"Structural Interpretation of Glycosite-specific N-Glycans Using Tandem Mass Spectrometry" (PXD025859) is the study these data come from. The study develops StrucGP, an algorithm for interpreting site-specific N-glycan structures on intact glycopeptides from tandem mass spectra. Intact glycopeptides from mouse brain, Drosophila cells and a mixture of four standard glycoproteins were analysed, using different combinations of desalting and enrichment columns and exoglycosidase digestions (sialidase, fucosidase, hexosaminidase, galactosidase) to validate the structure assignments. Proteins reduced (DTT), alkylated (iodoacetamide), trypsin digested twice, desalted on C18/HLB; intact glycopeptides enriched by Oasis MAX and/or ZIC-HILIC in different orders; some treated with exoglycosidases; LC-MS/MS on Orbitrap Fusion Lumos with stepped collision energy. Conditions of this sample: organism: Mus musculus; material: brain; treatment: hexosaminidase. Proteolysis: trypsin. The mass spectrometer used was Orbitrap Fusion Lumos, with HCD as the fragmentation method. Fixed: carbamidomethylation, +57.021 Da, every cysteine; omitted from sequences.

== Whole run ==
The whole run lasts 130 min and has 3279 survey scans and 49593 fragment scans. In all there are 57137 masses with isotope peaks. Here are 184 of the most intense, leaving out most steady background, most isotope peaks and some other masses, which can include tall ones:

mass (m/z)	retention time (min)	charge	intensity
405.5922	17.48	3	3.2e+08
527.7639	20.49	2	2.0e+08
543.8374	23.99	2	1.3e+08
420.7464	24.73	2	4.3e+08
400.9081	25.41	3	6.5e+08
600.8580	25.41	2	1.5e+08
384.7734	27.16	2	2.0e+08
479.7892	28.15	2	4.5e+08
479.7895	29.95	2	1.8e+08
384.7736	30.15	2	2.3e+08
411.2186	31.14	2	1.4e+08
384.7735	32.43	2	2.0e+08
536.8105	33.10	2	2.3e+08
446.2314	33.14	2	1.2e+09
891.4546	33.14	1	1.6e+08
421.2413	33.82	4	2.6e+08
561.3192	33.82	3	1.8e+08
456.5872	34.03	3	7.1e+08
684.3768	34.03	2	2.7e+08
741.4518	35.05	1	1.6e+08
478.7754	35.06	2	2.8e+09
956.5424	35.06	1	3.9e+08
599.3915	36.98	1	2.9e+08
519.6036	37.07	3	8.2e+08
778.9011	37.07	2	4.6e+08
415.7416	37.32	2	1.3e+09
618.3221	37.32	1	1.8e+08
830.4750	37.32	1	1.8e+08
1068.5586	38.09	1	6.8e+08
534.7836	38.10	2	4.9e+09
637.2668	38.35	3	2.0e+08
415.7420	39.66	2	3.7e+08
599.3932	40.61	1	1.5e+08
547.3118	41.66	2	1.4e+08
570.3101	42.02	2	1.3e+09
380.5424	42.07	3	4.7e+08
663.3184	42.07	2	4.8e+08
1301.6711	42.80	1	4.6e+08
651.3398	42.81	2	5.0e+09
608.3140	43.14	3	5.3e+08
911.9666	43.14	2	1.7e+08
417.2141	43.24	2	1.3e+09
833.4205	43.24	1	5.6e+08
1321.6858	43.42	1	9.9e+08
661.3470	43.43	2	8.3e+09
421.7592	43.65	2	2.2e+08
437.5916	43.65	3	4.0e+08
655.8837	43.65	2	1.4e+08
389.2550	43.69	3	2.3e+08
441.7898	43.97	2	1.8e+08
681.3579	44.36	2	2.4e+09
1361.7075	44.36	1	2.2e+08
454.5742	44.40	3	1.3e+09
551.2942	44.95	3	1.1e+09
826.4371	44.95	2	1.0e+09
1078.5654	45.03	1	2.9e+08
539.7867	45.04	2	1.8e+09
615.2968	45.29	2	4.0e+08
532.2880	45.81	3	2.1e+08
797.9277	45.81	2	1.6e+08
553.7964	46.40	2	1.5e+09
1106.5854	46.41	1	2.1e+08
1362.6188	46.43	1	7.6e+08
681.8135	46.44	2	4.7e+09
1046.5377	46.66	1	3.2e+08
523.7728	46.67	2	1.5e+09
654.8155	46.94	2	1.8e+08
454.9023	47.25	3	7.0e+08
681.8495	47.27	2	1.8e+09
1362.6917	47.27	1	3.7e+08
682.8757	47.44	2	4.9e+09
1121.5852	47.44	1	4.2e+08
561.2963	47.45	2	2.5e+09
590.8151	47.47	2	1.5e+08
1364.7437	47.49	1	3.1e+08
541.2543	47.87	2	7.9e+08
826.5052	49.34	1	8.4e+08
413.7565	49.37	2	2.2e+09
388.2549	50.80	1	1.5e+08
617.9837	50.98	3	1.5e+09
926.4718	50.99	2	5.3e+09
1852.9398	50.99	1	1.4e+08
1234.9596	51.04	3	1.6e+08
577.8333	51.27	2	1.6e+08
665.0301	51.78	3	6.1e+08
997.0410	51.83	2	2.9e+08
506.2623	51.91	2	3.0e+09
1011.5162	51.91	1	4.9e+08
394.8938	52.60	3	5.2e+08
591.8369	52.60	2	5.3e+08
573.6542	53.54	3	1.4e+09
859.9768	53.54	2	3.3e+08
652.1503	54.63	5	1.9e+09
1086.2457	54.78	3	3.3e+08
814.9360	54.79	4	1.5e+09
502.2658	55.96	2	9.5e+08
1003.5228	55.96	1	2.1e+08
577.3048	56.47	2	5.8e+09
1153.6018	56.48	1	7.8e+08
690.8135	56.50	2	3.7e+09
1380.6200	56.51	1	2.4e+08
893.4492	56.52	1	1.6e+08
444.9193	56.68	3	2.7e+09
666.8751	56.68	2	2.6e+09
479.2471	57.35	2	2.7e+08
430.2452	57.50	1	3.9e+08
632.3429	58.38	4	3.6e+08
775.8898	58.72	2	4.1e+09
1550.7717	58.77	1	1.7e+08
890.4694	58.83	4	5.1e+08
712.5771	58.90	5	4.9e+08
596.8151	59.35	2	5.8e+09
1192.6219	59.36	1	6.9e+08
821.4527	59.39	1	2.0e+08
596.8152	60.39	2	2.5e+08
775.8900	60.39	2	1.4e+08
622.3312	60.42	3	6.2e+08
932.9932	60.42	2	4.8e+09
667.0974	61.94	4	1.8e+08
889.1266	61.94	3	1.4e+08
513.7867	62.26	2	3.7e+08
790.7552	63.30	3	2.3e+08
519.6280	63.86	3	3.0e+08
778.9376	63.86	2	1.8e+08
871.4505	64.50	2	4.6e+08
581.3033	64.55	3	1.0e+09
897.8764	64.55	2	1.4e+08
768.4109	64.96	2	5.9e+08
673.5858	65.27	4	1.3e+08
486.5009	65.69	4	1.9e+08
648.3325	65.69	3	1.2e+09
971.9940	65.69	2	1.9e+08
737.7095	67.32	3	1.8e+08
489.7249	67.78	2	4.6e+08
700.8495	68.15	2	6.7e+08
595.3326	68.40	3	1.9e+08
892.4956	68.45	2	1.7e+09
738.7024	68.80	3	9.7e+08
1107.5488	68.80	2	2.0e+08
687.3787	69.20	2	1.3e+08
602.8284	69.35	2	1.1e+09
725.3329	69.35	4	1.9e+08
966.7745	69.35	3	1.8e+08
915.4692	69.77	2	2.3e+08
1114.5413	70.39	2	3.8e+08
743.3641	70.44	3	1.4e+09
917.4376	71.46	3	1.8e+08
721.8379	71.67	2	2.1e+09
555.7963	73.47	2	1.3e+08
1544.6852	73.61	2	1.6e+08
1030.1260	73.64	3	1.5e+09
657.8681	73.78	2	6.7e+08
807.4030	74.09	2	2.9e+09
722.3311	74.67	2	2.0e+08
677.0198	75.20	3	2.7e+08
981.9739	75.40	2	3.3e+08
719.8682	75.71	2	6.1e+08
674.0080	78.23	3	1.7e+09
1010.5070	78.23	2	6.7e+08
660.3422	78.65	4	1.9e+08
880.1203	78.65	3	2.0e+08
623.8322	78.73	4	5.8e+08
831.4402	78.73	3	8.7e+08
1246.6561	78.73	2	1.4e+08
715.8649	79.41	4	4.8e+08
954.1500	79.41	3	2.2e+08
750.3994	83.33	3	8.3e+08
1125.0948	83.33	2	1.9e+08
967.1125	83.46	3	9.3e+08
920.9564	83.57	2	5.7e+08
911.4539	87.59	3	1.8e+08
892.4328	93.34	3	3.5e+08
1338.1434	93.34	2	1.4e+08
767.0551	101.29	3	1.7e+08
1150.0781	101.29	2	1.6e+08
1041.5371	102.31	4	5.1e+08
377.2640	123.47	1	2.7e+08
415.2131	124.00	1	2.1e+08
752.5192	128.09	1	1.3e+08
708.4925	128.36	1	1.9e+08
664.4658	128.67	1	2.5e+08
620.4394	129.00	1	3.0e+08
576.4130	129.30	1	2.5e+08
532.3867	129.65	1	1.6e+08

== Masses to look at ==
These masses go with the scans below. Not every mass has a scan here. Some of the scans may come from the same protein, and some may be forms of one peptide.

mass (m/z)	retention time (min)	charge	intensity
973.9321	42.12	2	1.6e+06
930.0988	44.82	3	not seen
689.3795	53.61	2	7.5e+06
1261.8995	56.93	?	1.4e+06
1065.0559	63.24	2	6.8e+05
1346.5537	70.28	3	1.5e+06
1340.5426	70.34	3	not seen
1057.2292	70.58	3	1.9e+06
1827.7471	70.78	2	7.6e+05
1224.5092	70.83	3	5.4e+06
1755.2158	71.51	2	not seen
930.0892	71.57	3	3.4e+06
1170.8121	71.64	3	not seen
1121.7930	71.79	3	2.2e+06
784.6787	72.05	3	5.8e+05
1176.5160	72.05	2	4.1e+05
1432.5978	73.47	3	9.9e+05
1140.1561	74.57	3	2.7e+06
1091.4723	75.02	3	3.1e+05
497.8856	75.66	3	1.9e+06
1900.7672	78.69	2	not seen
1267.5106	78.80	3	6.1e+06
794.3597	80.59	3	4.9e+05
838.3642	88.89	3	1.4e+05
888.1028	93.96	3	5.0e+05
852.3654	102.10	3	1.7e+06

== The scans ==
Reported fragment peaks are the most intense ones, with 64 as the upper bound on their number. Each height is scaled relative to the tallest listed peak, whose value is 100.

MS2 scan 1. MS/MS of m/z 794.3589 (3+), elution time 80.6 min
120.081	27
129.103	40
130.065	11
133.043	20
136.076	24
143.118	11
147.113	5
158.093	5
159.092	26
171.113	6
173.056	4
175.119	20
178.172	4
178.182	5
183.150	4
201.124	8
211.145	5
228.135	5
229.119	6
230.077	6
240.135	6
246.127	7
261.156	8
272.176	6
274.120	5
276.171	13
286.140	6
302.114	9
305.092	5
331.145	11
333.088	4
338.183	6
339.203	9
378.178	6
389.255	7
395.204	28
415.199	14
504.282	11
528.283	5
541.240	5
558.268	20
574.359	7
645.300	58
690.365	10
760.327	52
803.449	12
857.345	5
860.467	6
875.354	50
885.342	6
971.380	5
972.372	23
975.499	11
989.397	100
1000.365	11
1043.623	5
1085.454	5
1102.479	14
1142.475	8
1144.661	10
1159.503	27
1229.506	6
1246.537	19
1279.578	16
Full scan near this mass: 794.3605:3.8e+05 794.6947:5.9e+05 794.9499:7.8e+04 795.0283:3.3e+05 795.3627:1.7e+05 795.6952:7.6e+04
Interpretation: FKLDWLGN[Deamidated]CSGLNDDSYGYR (98%)
From: Sodium/potassium-transporting ATPase subunit beta-1 (Atp1b1, P14094)
Explained peaks:
120.08 immonium F
133.04 immonium C(cam)
136.08 immonium Y
143.12 LG-CO internal
158.09 y1-NH3
159.09 immonium W
171.11 LG internal
173.06 GN[Deamidated] internal
175.12 y1
201.12 LD-CO internal
228.14 LN internal
229.12 LD internal
230.08 ND internal
274.12 DW-CO internal
276.17 b2
286.14 LGN[Deamidated] internal
302.11 DW internal
305.09 CSG internal
333.09 GN[Deamidated]C internal
338.18 y2
378.18 y3-NH3
389.26 b3
395.20 y3
415.20 LDW internal
504.28 b4
528.28 LDWL internal
541.24 y4-NH3
558.27 y4
645.30 y5
690.37 b5
760.33 y6
803.45 b6
857.35 y7-H2O
860.47 b7
875.35 y7
971.38 y8-H2O
972.37 y8-NH3
975.50 b8
989.40 y8
1085.45 y9-NH3
1102.48 y9
1142.48 y10-NH3
1159.50 y10
1229.51 y11-NH3
1246.54 y11
1279.58 b11

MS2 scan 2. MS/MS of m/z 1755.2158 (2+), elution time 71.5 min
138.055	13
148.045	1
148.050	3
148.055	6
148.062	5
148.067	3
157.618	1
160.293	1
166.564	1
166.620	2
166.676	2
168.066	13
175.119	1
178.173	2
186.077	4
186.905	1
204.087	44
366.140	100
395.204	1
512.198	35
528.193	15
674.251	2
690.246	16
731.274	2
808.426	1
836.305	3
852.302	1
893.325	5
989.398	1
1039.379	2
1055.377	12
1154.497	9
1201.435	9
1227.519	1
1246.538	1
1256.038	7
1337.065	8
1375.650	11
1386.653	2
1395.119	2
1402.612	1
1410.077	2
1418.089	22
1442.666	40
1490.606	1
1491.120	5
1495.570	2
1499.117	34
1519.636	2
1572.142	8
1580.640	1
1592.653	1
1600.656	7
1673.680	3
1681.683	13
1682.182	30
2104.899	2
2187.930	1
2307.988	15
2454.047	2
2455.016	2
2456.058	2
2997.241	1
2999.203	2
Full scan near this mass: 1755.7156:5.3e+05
Interpretation: LDWLGN[Glycan:HexNAc3Hex4Fuc1]CSGLNDDSYGYR picked at isotope +1 (90%)
From: Sodium/potassium-transporting ATPase subunit beta-1 (Atp1b1, P14094)
Explained peaks:
138.06 HexNAc fragment
168.07 HexNAc-2H2O
175.12 y1
186.08 HexNAc-H2O
204.09 HexNAc
366.14 HexHexNAc
395.20 y3
512.20 HexHexNAcFuc
528.19 Hex2HexNAc
989.40 y8
1154.50 Y1 2+
1227.52 Y1+Fuc 2+
1246.54 y11
1256.04 Y2 2+
1337.07 Y3 2+
1418.09 Y4 2+
1499.12 Y5 2+
1673.68 y15-NH3
2104.90 Y0
2307.99 Y1
2454.05 Y1+Fuc
2997.24 Y5

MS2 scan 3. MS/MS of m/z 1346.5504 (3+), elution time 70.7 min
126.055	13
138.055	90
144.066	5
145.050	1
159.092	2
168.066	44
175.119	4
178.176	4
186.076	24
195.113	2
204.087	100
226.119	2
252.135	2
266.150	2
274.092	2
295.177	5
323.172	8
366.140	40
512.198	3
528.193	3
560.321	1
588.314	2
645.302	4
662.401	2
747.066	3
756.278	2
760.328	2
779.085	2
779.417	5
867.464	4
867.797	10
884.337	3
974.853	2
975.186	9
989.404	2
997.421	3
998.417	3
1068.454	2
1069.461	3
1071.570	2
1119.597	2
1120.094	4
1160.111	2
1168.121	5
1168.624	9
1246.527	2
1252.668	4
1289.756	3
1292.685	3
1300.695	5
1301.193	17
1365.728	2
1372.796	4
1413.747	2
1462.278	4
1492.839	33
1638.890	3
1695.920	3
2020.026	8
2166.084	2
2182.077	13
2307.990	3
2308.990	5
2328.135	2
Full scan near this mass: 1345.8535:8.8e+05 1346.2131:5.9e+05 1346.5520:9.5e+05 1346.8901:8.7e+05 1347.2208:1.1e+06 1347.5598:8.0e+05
Interpretation: unassigned

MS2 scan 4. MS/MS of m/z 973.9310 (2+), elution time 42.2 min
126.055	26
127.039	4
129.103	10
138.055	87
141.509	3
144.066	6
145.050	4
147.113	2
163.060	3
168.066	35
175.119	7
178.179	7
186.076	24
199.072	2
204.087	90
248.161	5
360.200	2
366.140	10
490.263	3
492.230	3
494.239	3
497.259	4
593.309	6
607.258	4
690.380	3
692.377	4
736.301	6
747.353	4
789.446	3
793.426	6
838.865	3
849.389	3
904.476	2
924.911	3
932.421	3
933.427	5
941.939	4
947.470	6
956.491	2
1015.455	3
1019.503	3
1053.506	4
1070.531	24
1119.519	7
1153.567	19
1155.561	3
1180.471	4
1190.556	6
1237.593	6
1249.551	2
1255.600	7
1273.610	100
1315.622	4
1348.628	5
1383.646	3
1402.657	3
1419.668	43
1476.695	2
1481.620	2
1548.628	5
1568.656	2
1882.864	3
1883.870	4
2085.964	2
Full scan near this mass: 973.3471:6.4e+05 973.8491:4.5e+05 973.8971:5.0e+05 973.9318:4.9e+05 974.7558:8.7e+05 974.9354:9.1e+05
Interpretation: LQHSMAVSASMEEGGCPR (60%)
From: Capping protein inhibiting regulator of actin like (Cracdl, E9Q3M9), if the peptide is right
Explained peaks:
175.12 y1
1180.47 y11
1481.62 y14
1568.66 y15

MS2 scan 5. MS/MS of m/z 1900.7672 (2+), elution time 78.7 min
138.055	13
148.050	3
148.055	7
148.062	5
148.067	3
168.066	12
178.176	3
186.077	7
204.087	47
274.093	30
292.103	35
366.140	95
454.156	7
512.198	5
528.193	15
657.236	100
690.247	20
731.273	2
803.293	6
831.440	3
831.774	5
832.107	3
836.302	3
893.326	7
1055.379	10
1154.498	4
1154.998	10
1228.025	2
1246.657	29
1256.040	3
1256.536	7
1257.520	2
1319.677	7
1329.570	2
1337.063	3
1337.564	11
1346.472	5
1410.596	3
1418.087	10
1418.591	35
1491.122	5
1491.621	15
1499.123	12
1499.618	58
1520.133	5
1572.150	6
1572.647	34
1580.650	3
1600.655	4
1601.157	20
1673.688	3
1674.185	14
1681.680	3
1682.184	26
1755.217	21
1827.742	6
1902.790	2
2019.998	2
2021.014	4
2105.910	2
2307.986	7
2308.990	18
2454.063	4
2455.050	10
Interpretation: none found

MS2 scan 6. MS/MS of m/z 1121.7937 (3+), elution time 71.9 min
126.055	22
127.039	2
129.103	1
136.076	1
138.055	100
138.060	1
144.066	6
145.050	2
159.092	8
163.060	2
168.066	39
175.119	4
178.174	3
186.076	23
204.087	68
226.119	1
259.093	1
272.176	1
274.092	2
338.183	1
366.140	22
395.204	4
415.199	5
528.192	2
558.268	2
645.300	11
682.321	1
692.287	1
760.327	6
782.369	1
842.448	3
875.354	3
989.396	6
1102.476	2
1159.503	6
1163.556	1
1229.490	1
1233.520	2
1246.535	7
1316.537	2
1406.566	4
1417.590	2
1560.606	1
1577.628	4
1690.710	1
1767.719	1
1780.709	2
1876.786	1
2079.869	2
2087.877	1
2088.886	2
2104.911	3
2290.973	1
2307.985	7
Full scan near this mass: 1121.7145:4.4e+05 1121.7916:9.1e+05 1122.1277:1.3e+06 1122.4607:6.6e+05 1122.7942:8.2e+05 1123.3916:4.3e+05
Interpretation: LDWLGN[Glycan:HexNAc3Hex4]CSGLNDDSYGYR picked at isotope +1 (90%)
From: Sodium/potassium-transporting ATPase subunit beta-1 (Atp1b1, P14094)
Explained peaks:
136.08 immonium Y
138.06 HexNAc fragment
144.07 HexNAc fragment
159.09 immonium W
168.07 HexNAc-2H2O
175.12 y1
186.08 HexNAc-H2O
204.09 HexNAc
338.18 y2
366.14 HexHexNAc
395.20 y3
415.20 b3
528.19 Hex2HexNAc
558.27 y4
645.30 y5
682.32 b6-NH3
760.33 y6
875.35 y7
989.40 y8
1102.48 y9
1159.50 y10
1246.54 y11
1406.57 y12
1560.61 y14-NH3
1577.63 y14
1690.71 y15
1767.72 b16
1876.79 y16
2104.91 Y0
2307.99 Y1

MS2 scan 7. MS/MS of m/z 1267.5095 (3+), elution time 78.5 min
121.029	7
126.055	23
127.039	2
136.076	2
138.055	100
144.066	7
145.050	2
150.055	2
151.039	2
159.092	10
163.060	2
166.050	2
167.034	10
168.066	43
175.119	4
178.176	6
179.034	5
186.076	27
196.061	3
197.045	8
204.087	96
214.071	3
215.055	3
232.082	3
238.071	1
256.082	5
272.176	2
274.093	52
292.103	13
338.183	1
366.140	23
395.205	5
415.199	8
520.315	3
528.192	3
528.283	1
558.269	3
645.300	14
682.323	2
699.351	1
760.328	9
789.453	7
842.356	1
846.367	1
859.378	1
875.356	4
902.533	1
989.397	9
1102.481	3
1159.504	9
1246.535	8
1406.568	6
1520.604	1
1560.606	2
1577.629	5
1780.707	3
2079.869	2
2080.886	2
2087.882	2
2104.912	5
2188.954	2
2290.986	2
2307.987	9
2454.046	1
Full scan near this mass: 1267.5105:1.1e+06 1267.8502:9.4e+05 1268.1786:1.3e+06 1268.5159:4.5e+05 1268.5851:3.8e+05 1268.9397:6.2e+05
Interpretation: LDWLGN[Glycan:HexNAc3Hex4Fuc1NeuAc1]CSGLNDDSYGYR picked at isotope +1 (90%)
From: Sodium/potassium-transporting ATPase subunit beta-1 (Atp1b1, P14094)
Explained peaks:
136.08 immonium Y
138.06 HexNAc fragment
144.07 HexNAc fragment
159.09 immonium W
168.07 HexNAc-2H2O
175.12 y1
186.08 HexNAc-H2O
204.09 HexNAc
274.09 NeuAc-H2O
292.10 NeuAc
338.18 y2
366.14 HexHexNAc
395.21 y3
415.20 b3
528.19 Hex2HexNAc
528.28 b4
558.27 y4
645.30 y5
682.32 b6-NH3
699.35 b6
760.33 y6
842.36 b7-NH3
859.38 b7
875.36 y7
989.40 y8
1102.48 y9
1159.50 y10
1246.54 y11
1406.57 y12
1520.60 y13
1560.61 y14-NH3
1577.63 y14
2104.91 Y0
2307.99 Y1
2454.05 Y1+Fuc

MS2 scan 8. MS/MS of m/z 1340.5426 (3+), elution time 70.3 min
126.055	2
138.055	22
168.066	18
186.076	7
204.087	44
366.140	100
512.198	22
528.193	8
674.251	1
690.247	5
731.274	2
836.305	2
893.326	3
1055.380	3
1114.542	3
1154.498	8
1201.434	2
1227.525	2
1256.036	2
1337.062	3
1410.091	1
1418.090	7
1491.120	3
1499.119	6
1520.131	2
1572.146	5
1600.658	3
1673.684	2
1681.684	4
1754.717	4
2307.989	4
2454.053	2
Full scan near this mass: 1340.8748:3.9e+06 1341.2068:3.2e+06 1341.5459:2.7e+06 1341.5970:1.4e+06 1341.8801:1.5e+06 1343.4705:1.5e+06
Interpretation: unassigned

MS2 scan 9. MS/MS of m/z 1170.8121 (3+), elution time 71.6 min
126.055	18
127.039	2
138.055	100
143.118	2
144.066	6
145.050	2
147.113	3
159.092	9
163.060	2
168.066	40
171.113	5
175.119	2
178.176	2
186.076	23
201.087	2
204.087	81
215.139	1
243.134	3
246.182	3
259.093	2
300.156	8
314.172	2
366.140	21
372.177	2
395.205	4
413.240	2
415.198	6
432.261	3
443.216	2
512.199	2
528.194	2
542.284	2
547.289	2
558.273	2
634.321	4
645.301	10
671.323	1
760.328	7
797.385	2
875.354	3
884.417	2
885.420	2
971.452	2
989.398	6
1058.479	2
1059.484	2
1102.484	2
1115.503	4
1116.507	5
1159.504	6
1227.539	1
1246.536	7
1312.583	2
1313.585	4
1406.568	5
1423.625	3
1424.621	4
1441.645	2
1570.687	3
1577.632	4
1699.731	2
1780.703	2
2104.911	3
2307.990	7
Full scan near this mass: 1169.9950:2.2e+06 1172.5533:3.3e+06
Interpretation: LDWLGN[Glycan:HexNAc3Hex4Fuc1]CSGLNDDSYGYR picked at isotope +2 (90%)
From: Sodium/potassium-transporting ATPase subunit beta-1 (Atp1b1, P14094)
Explained peaks:
138.06 HexNAc fragment
143.12 LG-CO internal
144.07 HexNAc fragment
159.09 immonium W
168.07 HexNAc-2H2O
171.11 LG internal
175.12 y1
186.08 HexNAc-H2O
204.09 HexNAc
366.14 HexHexNAc
395.21 y3
415.20 b3
512.20 HexHexNAcFuc
528.19 Hex2HexNAc
558.27 y4
645.30 y5
760.33 y6
875.35 y7
989.40 y8
1102.48 y9
1116.51 b10
1159.50 y10
1246.54 y11
1406.57 y12
1577.63 y14
2104.91 Y0
2307.99 Y1

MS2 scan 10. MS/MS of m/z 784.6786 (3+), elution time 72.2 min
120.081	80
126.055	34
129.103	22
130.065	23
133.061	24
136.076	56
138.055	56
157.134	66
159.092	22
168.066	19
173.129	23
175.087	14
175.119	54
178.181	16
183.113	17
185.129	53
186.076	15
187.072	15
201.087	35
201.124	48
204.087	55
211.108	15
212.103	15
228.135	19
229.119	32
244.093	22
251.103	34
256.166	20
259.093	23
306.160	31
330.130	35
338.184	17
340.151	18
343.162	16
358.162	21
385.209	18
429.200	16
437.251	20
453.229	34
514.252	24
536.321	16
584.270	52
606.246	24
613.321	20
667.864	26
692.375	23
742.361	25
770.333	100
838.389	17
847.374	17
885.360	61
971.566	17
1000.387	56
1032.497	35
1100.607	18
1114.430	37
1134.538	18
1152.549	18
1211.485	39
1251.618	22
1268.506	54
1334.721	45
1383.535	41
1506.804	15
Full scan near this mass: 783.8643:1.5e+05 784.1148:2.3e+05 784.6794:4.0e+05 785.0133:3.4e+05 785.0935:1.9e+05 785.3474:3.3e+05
Interpretation: ALAEEVEVQDGPNDDGEMFMR (99%)
From: Cytochrome c1, heme protein, mitochondrial (Cyc1, Q9D0M3)
Explained peaks:
120.08 immonium F
157.13 a2
175.12 y1
185.13 b2
187.07 GE internal
201.09 AE internal
201.12 EV-CO internal
211.11 EV-H2O internal
212.10 PN internal
228.14 VQ internal
229.12 EV internal
244.09 QD internal
256.17 b3
259.09 EE internal
306.16 y2
330.13 AEE internal
340.15 EEV-H2O internal
343.16 VQD internal
358.16 EEV internal
385.21 b4
429.20 AEEV internal
453.23 y3
514.25 b5
584.27 y4
606.25 y10 2+
613.32 b6
742.36 b7
770.33 y6
885.36 y7
1000.39 y8
1114.43 y9
1211.49 y10
1268.51 y11
1383.54 y12

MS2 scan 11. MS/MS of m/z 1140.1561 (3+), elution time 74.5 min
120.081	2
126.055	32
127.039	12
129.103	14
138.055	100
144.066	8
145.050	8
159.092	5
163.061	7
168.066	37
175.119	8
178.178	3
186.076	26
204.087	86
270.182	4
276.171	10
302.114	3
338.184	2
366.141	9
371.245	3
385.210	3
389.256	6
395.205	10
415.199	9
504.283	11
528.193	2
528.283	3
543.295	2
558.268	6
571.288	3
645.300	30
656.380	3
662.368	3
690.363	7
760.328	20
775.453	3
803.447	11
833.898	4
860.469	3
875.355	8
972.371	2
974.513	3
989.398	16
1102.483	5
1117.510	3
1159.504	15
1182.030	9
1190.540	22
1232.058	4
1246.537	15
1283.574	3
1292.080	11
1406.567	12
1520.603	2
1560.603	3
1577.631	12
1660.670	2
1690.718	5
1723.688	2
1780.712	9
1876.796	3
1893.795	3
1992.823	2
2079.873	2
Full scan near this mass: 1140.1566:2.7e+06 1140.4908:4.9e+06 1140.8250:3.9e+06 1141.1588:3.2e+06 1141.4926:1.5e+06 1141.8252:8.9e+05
Interpretation: FKLDWLGNCSGLNDDSYGYR with an N-glycan of about 1038 Da, composition not settled (90%)
From: Sodium/potassium-transporting ATPase subunit beta-1 (Atp1b1, P14094)
Explained peaks:
120.08 immonium F
138.06 HexNAc fragment
144.07 HexNAc fragment
159.09 immonium W
168.07 HexNAc-2H2O
175.12 y1
186.08 HexNAc-H2O
204.09 HexNAc
276.17 b2
302.11 DW internal
338.18 y2
366.14 HexHexNAc
371.25 b3-H2O
389.26 b3
395.21 y3
415.20 LDW internal
504.28 b4
528.19 Hex2HexNAc
528.28 LDWL internal
543.30 KLDW internal
558.27 y4
645.30 y5
662.37 a5
690.36 b5
760.33 y6
775.45 a6
803.45 b6
860.47 b7
875.36 y7
972.37 y8-NH3
974.51 b8
989.40 y8
1102.48 y9
1117.51 b9-NH3
1159.50 y10
1190.54 Y0 2+
1246.54 y11
1292.08 Y1 2+
1406.57 y12
1520.60 y13
1560.60 y14-NH3
1577.63 y14
1690.72 y15
1876.80 y16

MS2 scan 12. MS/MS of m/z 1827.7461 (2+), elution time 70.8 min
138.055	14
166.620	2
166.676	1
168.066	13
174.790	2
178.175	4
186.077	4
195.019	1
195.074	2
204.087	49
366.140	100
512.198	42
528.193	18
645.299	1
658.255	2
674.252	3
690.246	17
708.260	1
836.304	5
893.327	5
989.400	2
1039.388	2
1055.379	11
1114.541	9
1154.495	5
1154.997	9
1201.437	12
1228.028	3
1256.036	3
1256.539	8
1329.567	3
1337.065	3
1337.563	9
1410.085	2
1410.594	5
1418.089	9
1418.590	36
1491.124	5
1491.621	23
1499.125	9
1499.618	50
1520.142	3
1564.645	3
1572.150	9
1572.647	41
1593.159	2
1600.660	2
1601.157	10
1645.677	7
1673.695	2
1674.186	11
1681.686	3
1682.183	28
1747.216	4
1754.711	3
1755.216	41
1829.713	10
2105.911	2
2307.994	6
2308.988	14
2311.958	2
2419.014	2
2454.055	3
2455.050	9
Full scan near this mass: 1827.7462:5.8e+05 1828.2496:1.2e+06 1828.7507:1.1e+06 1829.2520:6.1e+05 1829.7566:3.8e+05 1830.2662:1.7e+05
Interpretation: no confident match

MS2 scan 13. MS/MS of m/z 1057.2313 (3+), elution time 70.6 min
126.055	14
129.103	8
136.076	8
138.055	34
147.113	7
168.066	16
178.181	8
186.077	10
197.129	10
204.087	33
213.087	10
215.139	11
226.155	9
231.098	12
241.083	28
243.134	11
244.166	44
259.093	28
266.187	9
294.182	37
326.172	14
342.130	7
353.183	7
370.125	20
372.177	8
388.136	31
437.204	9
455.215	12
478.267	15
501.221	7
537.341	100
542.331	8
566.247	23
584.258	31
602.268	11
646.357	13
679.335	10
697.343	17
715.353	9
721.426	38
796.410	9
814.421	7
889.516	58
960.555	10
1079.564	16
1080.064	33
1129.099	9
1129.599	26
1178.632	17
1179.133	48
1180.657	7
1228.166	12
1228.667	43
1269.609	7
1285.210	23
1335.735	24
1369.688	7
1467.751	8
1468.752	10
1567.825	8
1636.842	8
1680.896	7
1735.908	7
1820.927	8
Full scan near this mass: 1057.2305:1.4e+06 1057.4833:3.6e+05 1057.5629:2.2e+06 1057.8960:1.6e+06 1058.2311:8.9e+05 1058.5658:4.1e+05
Interpretation: EEELTLVVVPRPEGVGTESSTAPAPSPPVPK (90%)
From: Capping protein inhibiting regulator of actin like (Cracdl, E9Q3M9)
Explained peaks:
129.10 y1-H2O
147.11 y1
197.13 VP internal
215.14 LT internal
226.16 y2-H2O
231.10 a2
241.08 b2-H2O
243.13 EL internal
244.17 y2
259.09 b2
294.18 PPV internal
353.18 PAPS internal
370.13 b3-H2O
372.18 EEL internal
388.14 b3
478.27 PSPPV internal
501.22 b4
537.34 y5
584.26 b5-H2O
602.27 b5
697.34 b6-H2O
715.35 b6
721.43 y7
796.41 b7-H2O
814.42 b7
889.52 y9
960.56 y10
1079.56 y22 2+
1080.06 y22 2+ isotope
1129.10 y23 2+
1178.63 y24 2+
1228.17 y25 2+

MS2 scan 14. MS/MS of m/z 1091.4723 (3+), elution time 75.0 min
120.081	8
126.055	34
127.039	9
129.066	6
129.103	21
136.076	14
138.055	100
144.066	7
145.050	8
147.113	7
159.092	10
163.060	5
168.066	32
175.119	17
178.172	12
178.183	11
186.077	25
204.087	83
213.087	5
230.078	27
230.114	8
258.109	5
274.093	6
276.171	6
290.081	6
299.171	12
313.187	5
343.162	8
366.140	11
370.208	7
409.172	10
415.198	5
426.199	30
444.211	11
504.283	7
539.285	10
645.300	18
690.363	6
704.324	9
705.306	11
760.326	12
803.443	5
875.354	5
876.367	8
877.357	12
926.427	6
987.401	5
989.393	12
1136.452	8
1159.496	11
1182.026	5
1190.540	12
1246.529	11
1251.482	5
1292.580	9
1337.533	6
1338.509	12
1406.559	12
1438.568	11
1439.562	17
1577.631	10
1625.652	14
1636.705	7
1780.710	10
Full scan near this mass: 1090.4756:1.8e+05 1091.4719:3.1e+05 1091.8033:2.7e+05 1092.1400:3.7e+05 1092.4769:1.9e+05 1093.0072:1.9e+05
Interpretation: no reliable match

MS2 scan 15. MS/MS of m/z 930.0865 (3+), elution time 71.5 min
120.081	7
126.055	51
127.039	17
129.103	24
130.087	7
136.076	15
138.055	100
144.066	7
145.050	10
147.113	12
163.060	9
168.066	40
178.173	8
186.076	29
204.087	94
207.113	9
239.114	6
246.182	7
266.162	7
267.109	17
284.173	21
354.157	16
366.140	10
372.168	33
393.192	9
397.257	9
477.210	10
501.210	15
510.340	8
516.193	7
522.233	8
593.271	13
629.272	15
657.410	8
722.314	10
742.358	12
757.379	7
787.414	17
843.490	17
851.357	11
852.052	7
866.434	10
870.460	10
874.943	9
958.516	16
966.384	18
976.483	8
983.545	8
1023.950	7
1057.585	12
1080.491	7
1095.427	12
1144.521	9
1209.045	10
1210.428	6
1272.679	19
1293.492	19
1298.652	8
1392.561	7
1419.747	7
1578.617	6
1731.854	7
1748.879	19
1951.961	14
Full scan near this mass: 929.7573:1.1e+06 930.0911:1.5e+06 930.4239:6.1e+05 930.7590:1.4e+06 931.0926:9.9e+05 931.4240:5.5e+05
Interpretation: ASGNFSQVDWFLIHK, glycosylated (about 1038 Da of glycan, composition uncertain), taking the precursor as the M+1 isotope peak (90%)
From: Cell surface glycoprotein MUC18 (Mcam, Q8R2Y2)
Explained peaks:
120.08 immonium F
129.10 y1-H2O
130.09 y1-NH3
138.06 HexNAc fragment
144.07 HexNAc fragment
147.11 y1
168.07 HexNAc-2H2O
186.08 HexNAc-H2O
204.09 HexNAc
266.16 y2-H2O
284.17 y2
366.14 HexHexNAc
397.26 y3
477.21 b5
510.34 y4
657.41 y5
843.49 y6
874.94 Y0 2+
958.52 y7
976.48 Y1 2+
1057.59 y8
1272.68 y10
1419.75 y11
1748.88 Y0
1951.96 Y1

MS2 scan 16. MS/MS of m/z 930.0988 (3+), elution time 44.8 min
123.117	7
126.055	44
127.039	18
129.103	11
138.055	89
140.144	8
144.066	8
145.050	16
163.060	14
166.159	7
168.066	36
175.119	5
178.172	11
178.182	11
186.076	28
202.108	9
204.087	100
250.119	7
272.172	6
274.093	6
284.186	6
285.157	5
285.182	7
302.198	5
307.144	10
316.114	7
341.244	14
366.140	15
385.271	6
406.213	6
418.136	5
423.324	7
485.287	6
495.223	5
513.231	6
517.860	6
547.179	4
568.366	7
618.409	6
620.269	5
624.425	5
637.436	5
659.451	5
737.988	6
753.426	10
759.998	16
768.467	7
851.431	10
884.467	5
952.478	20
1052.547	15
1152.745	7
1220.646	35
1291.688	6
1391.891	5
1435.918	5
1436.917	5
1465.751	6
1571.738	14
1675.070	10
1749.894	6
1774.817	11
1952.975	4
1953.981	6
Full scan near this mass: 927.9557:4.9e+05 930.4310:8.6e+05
Interpretation: GNLSSAPAPAMPTALHSK, glycosylated (about 1038 Da of glycan, composition uncertain) (90%)
From: Neuronal pentraxin receptor (Nptxr, Q99J85)
Explained peaks:
129.10 y1-H2O
138.06 HexNAc fragment
144.07 HexNAc fragment
168.07 HexNAc-2H2O
186.08 HexNAc-H2O
204.09 HexNAc
285.16 b3
366.14 HexHexNAc
513.23 b6-NH3
753.43 y7
884.47 y8
1220.65 y12
1291.69 y13
1465.75 y15
1749.89 Y0
1952.98 Y1
1953.98 Y1 isotope

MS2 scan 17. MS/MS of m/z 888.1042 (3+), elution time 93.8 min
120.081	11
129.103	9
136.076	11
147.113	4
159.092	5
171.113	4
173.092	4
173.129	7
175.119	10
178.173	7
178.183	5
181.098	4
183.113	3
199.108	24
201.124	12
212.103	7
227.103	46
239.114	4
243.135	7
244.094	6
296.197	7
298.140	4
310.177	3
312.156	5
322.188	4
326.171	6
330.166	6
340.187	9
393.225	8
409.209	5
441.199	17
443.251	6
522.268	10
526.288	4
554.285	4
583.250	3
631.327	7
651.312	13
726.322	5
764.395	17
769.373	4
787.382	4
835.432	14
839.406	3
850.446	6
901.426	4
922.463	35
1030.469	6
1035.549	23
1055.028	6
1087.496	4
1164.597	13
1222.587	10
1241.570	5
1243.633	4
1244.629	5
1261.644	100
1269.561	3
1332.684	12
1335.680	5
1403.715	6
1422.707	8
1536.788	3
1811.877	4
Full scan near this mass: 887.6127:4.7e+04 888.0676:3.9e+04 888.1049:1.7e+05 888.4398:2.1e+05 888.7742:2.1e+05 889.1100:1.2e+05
Interpretation: LSLESEGANEGATAAPELSALEEAFR (98%)
From: Tubulin polymerization-promoting protein (Tppp, Q7TQD2)
Explained peaks:
120.08 immonium F
173.09 AT internal
173.13 a2
175.12 y1
183.11 b2-H2O
199.11 PE-CO internal
201.12 b2
227.10 PE internal
243.14 LE internal
244.09 NE internal
296.20 b3-H2O
298.14 APE internal
312.16 SLE-H2O internal
322.19 y2
330.17 SLE internal
340.19 PEL internal
393.23 y3
443.25 b4
522.27 y4
631.33 y11 2+
651.31 y5
764.40 y6
769.37 b8-H2O
787.38 b8
835.43 y7
901.43 b9
922.46 y8
1030.47 b10
1035.55 y9
1087.50 b11
1164.60 y10
1222.59 y24-H2O 2+
1241.57 b13-H2O
1243.63 y11-H2O
1244.63 y11-NH3
1261.64 y11
1332.68 y12
1403.72 y13

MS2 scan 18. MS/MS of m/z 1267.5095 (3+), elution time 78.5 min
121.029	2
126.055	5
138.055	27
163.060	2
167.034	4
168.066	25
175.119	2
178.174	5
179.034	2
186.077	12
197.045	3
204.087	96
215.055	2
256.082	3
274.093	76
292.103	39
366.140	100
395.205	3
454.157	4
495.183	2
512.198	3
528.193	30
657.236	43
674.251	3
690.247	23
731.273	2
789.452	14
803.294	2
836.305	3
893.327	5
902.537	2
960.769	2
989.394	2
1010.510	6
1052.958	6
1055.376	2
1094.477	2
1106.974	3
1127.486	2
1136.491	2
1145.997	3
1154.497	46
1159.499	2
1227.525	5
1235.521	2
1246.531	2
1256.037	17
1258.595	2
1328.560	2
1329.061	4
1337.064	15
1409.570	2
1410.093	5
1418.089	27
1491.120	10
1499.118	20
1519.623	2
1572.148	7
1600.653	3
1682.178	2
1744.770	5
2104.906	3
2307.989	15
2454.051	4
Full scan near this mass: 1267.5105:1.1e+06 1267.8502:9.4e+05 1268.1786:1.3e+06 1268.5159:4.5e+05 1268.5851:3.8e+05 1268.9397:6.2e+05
Interpretation: LDWLGN[Glycan:HexNAc3Hex4Fuc1NeuAc1]CSGLNDDSYGYR picked at isotope +1 (90%)
From: Sodium/potassium-transporting ATPase subunit beta-1 (Atp1b1, P14094)
Explained peaks:
138.06 HexNAc fragment
168.07 HexNAc-2H2O
175.12 y1
186.08 HexNAc-H2O
204.09 HexNAc
274.09 NeuAc-H2O
292.10 NeuAc
366.14 HexHexNAc
395.21 y3
512.20 HexHexNAcFuc
528.19 Hex2HexNAc
657.24 HexHexNAcNeuAc
989.39 y8
1052.96 Y0 2+
1154.50 Y1 2+
1159.50 y10
1227.53 Y1+Fuc 2+
1246.53 y11
1256.04 Y2 2+
1328.56 b12-NH3
1329.06 Y2+Fuc 2+
1337.06 Y3 2+
1418.09 Y4 2+
1499.12 Y5 2+
2104.91 Y0
2307.99 Y1
2454.05 Y1+Fuc

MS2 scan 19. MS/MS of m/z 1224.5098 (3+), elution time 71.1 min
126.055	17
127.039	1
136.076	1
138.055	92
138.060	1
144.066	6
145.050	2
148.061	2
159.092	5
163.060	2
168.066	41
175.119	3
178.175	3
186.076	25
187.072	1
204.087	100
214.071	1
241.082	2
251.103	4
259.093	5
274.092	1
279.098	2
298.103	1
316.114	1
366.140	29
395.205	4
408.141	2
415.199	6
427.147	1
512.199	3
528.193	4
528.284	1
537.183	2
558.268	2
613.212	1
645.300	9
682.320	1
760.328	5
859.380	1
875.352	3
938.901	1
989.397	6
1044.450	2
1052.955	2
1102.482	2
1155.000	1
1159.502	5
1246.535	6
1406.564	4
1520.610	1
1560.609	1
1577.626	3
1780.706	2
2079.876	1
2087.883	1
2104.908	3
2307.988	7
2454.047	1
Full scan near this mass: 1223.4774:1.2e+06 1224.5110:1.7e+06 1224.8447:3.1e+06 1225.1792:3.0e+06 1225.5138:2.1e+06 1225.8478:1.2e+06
Interpretation: LDWLGNCSGLNDDSYGYR with an N-glycan of about 1566 Da, composition not settled, taking the precursor as the M+1 isotope peak (90%)
From: Sodium/potassium-transporting ATPase subunit beta-1 (Atp1b1, P14094)
Explained peaks:
136.08 immonium Y
138.06 HexNAc fragment
144.07 HexNAc fragment
159.09 immonium W
168.07 HexNAc-2H2O
175.12 y1
186.08 HexNAc-H2O
204.09 HexNAc
251.10 SY internal
366.14 HexHexNAc
395.21 y3
415.20 b3
512.20 HexHexNAcFuc
528.19 Hex2HexNAc
528.28 b4
558.27 y4
645.30 y5
682.32 b6-NH3
760.33 y6
859.38 b7
875.35 y7
938.90 y16 2+
989.40 y8
1052.96 Y0 2+
1102.48 y9
1159.50 y10
1246.54 y11
1406.56 y12
1520.61 y13
1560.61 y14-NH3
1577.63 y14
2104.91 Y0
2307.99 Y1
2454.05 Y1+Fuc

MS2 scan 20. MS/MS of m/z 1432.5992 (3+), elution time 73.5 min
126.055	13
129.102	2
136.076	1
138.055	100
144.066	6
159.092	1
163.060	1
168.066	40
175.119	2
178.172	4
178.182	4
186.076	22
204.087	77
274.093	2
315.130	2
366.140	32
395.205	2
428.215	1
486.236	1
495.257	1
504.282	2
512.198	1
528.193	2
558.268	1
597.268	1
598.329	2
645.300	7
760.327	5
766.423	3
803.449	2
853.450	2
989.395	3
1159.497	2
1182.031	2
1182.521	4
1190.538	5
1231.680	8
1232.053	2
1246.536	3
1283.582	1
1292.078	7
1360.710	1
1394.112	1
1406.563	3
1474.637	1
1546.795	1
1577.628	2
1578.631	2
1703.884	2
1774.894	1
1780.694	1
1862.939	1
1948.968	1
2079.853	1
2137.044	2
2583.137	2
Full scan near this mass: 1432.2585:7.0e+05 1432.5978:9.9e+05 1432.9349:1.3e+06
Interpretation: FKLDWLGNCSGLNDDSYGYR, glycosylated (about 1915 Da of glycan, composition uncertain), taking the precursor as the M+1 isotope peak (90%)
From: Sodium/potassium-transporting ATPase subunit beta-1 (Atp1b1, P14094)
Explained peaks:
136.08 immonium Y
138.06 HexNAc fragment
144.07 HexNAc fragment
159.09 immonium W
168.07 HexNAc-2H2O
175.12 y1
186.08 HexNAc-H2O
204.09 HexNAc
366.14 HexHexNAc
395.21 y3
504.28 b4
512.20 HexHexNAcFuc
528.19 Hex2HexNAc
558.27 y4
645.30 y5
760.33 y6
803.45 b6
989.40 y8
1159.50 y10
1190.54 Y0 2+
1246.54 y11
1292.08 Y1 2+
1406.56 y12
1474.64 Y3 2+
1577.63 y14
1578.63 y14 isotope
2583.14 Y1

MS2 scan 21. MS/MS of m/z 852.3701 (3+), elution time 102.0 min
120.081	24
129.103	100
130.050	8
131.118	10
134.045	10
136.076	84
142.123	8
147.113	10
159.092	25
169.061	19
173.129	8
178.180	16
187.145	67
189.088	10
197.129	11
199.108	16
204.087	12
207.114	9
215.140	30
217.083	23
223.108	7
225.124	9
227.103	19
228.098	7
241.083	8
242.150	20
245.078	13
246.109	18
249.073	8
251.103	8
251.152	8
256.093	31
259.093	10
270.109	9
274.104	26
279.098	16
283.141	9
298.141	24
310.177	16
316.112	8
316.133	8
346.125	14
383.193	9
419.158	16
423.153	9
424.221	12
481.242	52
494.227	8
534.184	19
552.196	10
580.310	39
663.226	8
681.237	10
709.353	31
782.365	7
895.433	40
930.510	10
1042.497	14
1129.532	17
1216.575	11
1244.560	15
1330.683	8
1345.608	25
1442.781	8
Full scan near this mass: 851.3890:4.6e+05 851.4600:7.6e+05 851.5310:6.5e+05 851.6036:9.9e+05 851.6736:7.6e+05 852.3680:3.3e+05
Interpretation: [Acetyl]-SGSYDEASEEITDSFWEVGNYK (99%)
From: Protein kinase C and casein kinase substrate in neurons protein 1 (Pacsin1, Q61644)
Explained peaks:
120.08 immonium F
129.10 y1-H2O
130.05 b1
136.08 immonium Y
147.11 y1
159.09 immonium W
169.06 b2-H2O
187.15 IT-CO internal
189.09 SE-CO internal
197.13 IT-H2O internal
215.14 IT internal
217.08 SE internal
223.11 SY-CO internal
241.08 EE-H2O internal
245.08 DE internal
246.11 a3
251.10 SY internal
256.09 b3-H2O
259.09 EE internal
274.10 b3
279.10 YD internal
310.18 y2
316.11 DEA internal
346.13 SEE internal
419.16 b4-H2O
423.15 GSYD internal
424.22 y3
481.24 y4
534.18 b5-H2O
552.20 b5
580.31 y5
663.23 b6-H2O
681.24 b6
709.35 y6
895.43 y7
1042.50 y8
1129.53 y9
1244.56 y10
1345.61 y11

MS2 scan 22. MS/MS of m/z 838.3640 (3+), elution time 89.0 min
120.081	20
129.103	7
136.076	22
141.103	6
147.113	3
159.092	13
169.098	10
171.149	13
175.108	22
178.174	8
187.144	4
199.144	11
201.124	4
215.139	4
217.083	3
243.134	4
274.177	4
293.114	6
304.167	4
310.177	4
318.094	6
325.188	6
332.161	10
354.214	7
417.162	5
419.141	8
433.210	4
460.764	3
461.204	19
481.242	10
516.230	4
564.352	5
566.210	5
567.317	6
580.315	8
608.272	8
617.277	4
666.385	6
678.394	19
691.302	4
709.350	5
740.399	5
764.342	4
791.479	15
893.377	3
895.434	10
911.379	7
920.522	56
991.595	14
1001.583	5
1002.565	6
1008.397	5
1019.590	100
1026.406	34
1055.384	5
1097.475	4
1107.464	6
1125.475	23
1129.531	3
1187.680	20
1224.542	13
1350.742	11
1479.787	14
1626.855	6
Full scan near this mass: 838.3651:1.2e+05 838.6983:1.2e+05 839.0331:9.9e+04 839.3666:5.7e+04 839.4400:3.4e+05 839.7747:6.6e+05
Relative to scan 21, this peptide measures about 42.02 Da lighter. Recurring here: scan 21's y1, y2, y4, y5, y6, y7 and y9.
Interpretation: SGSYDEASEEITDSFWEVGNYK (90%)
From: Protein kinase C and casein kinase substrate in neurons protein 1 (Pacsin1, Q61644)
Explained peaks:
120.08 immonium F
129.10 y1-H2O
136.08 immonium Y
147.11 y1
159.09 immonium W
310.18 y2
481.24 y4
580.32 y5
709.35 y6
895.43 y7
1055.38 b10
1129.53 y9

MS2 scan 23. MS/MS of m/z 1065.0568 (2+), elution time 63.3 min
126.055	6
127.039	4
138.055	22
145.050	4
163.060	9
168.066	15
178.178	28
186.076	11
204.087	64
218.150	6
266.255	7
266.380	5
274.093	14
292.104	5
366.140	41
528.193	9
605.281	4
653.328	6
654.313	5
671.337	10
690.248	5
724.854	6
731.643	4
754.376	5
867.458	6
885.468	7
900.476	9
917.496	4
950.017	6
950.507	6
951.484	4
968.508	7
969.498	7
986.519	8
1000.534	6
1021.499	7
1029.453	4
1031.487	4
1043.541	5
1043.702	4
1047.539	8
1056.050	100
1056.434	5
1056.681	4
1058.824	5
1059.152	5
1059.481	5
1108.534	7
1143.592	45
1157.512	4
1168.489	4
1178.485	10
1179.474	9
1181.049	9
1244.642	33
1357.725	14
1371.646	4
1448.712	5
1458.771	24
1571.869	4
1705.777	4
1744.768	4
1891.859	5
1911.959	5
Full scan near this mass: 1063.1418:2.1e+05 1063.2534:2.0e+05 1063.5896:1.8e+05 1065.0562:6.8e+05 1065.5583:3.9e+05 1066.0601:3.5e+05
Interpretation: unknown

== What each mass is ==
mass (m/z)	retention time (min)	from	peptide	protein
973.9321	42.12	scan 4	LQHSMAVSASMEEGGCPR (uncertain)	Cracdl, if the peptide is right
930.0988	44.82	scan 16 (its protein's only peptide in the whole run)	GNLSSAPAPAMPTALHSK with an N-glycan of about 1038 Da, composition not settled	Nptxr (rests on one peptide)
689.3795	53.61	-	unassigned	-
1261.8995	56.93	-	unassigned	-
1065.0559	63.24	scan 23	unassigned	-
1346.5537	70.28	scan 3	unassigned	-
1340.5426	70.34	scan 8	unassigned	-
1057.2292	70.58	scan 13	EEELTLVVVPRPEGVGTESSTAPAPSPPVPK	Cracdl
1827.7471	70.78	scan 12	unassigned	-
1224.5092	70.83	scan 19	LDWLGNCSGLNDDSYGYR, glycosylated (about 1566 Da of glycan, composition uncertain), taking the precursor as the M+1 isotope peak	Atp1b1
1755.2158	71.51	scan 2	LDWLGN[Glycan:HexNAc3Hex4Fuc1]CSGLNDDSYGYR picked at isotope +1	Atp1b1
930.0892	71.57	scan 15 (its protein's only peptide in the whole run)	ASGNFSQVDWFLIHK plus an N-glycan near 1038 Da; its composition is open, taking the precursor as the M+1 isotope peak	Mcam (rests on one peptide)
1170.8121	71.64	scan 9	LDWLGN[Glycan:HexNAc3Hex4Fuc1]CSGLNDDSYGYR picked at isotope +2	Atp1b1
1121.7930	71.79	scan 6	LDWLGN[Glycan:HexNAc3Hex4]CSGLNDDSYGYR picked at isotope +1	Atp1b1
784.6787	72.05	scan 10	ALAEEVEVQDGPNDDGEMFMR	Cyc1
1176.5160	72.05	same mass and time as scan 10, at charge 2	ALAEEVEVQDGPNDDGEMFMR	Cyc1
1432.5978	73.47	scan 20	FKLDWLGNCSGLNDDSYGYR carrying about 1915 Da of N-glycan of unsettled composition, taking the precursor as the M+1 isotope peak	Atp1b1
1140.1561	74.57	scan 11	FKLDWLGNCSGLNDDSYGYR with an N-glycan of about 1038 Da, composition not settled	Atp1b1
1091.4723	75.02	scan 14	unassigned	-
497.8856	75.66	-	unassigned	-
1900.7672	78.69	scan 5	unassigned	-
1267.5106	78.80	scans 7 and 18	LDWLGN[Glycan:HexNAc3Hex4Fuc1NeuAc1]CSGLNDDSYGYR picked at isotope +1	Atp1b1
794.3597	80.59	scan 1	FKLDWLGN[Deamidated]CSGLNDDSYGYR	Atp1b1
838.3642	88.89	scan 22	SGSYDEASEEITDSFWEVGNYK	Pacsin1
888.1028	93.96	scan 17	LSLESEGANEGATAAPELSALEEAFR	Tppp
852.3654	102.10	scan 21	[Acetyl]-SGSYDEASEEITDSFWEVGNYK	Pacsin1

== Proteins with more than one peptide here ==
- Scans 1, 2, 6, 7, 9, 11, 18, 19 and 20: 2 peptides of Sodium/potassium-transporting ATPase subunit beta-1 (Atp1b1, P14094). These scans cover residues 151-170 of its 304 residues.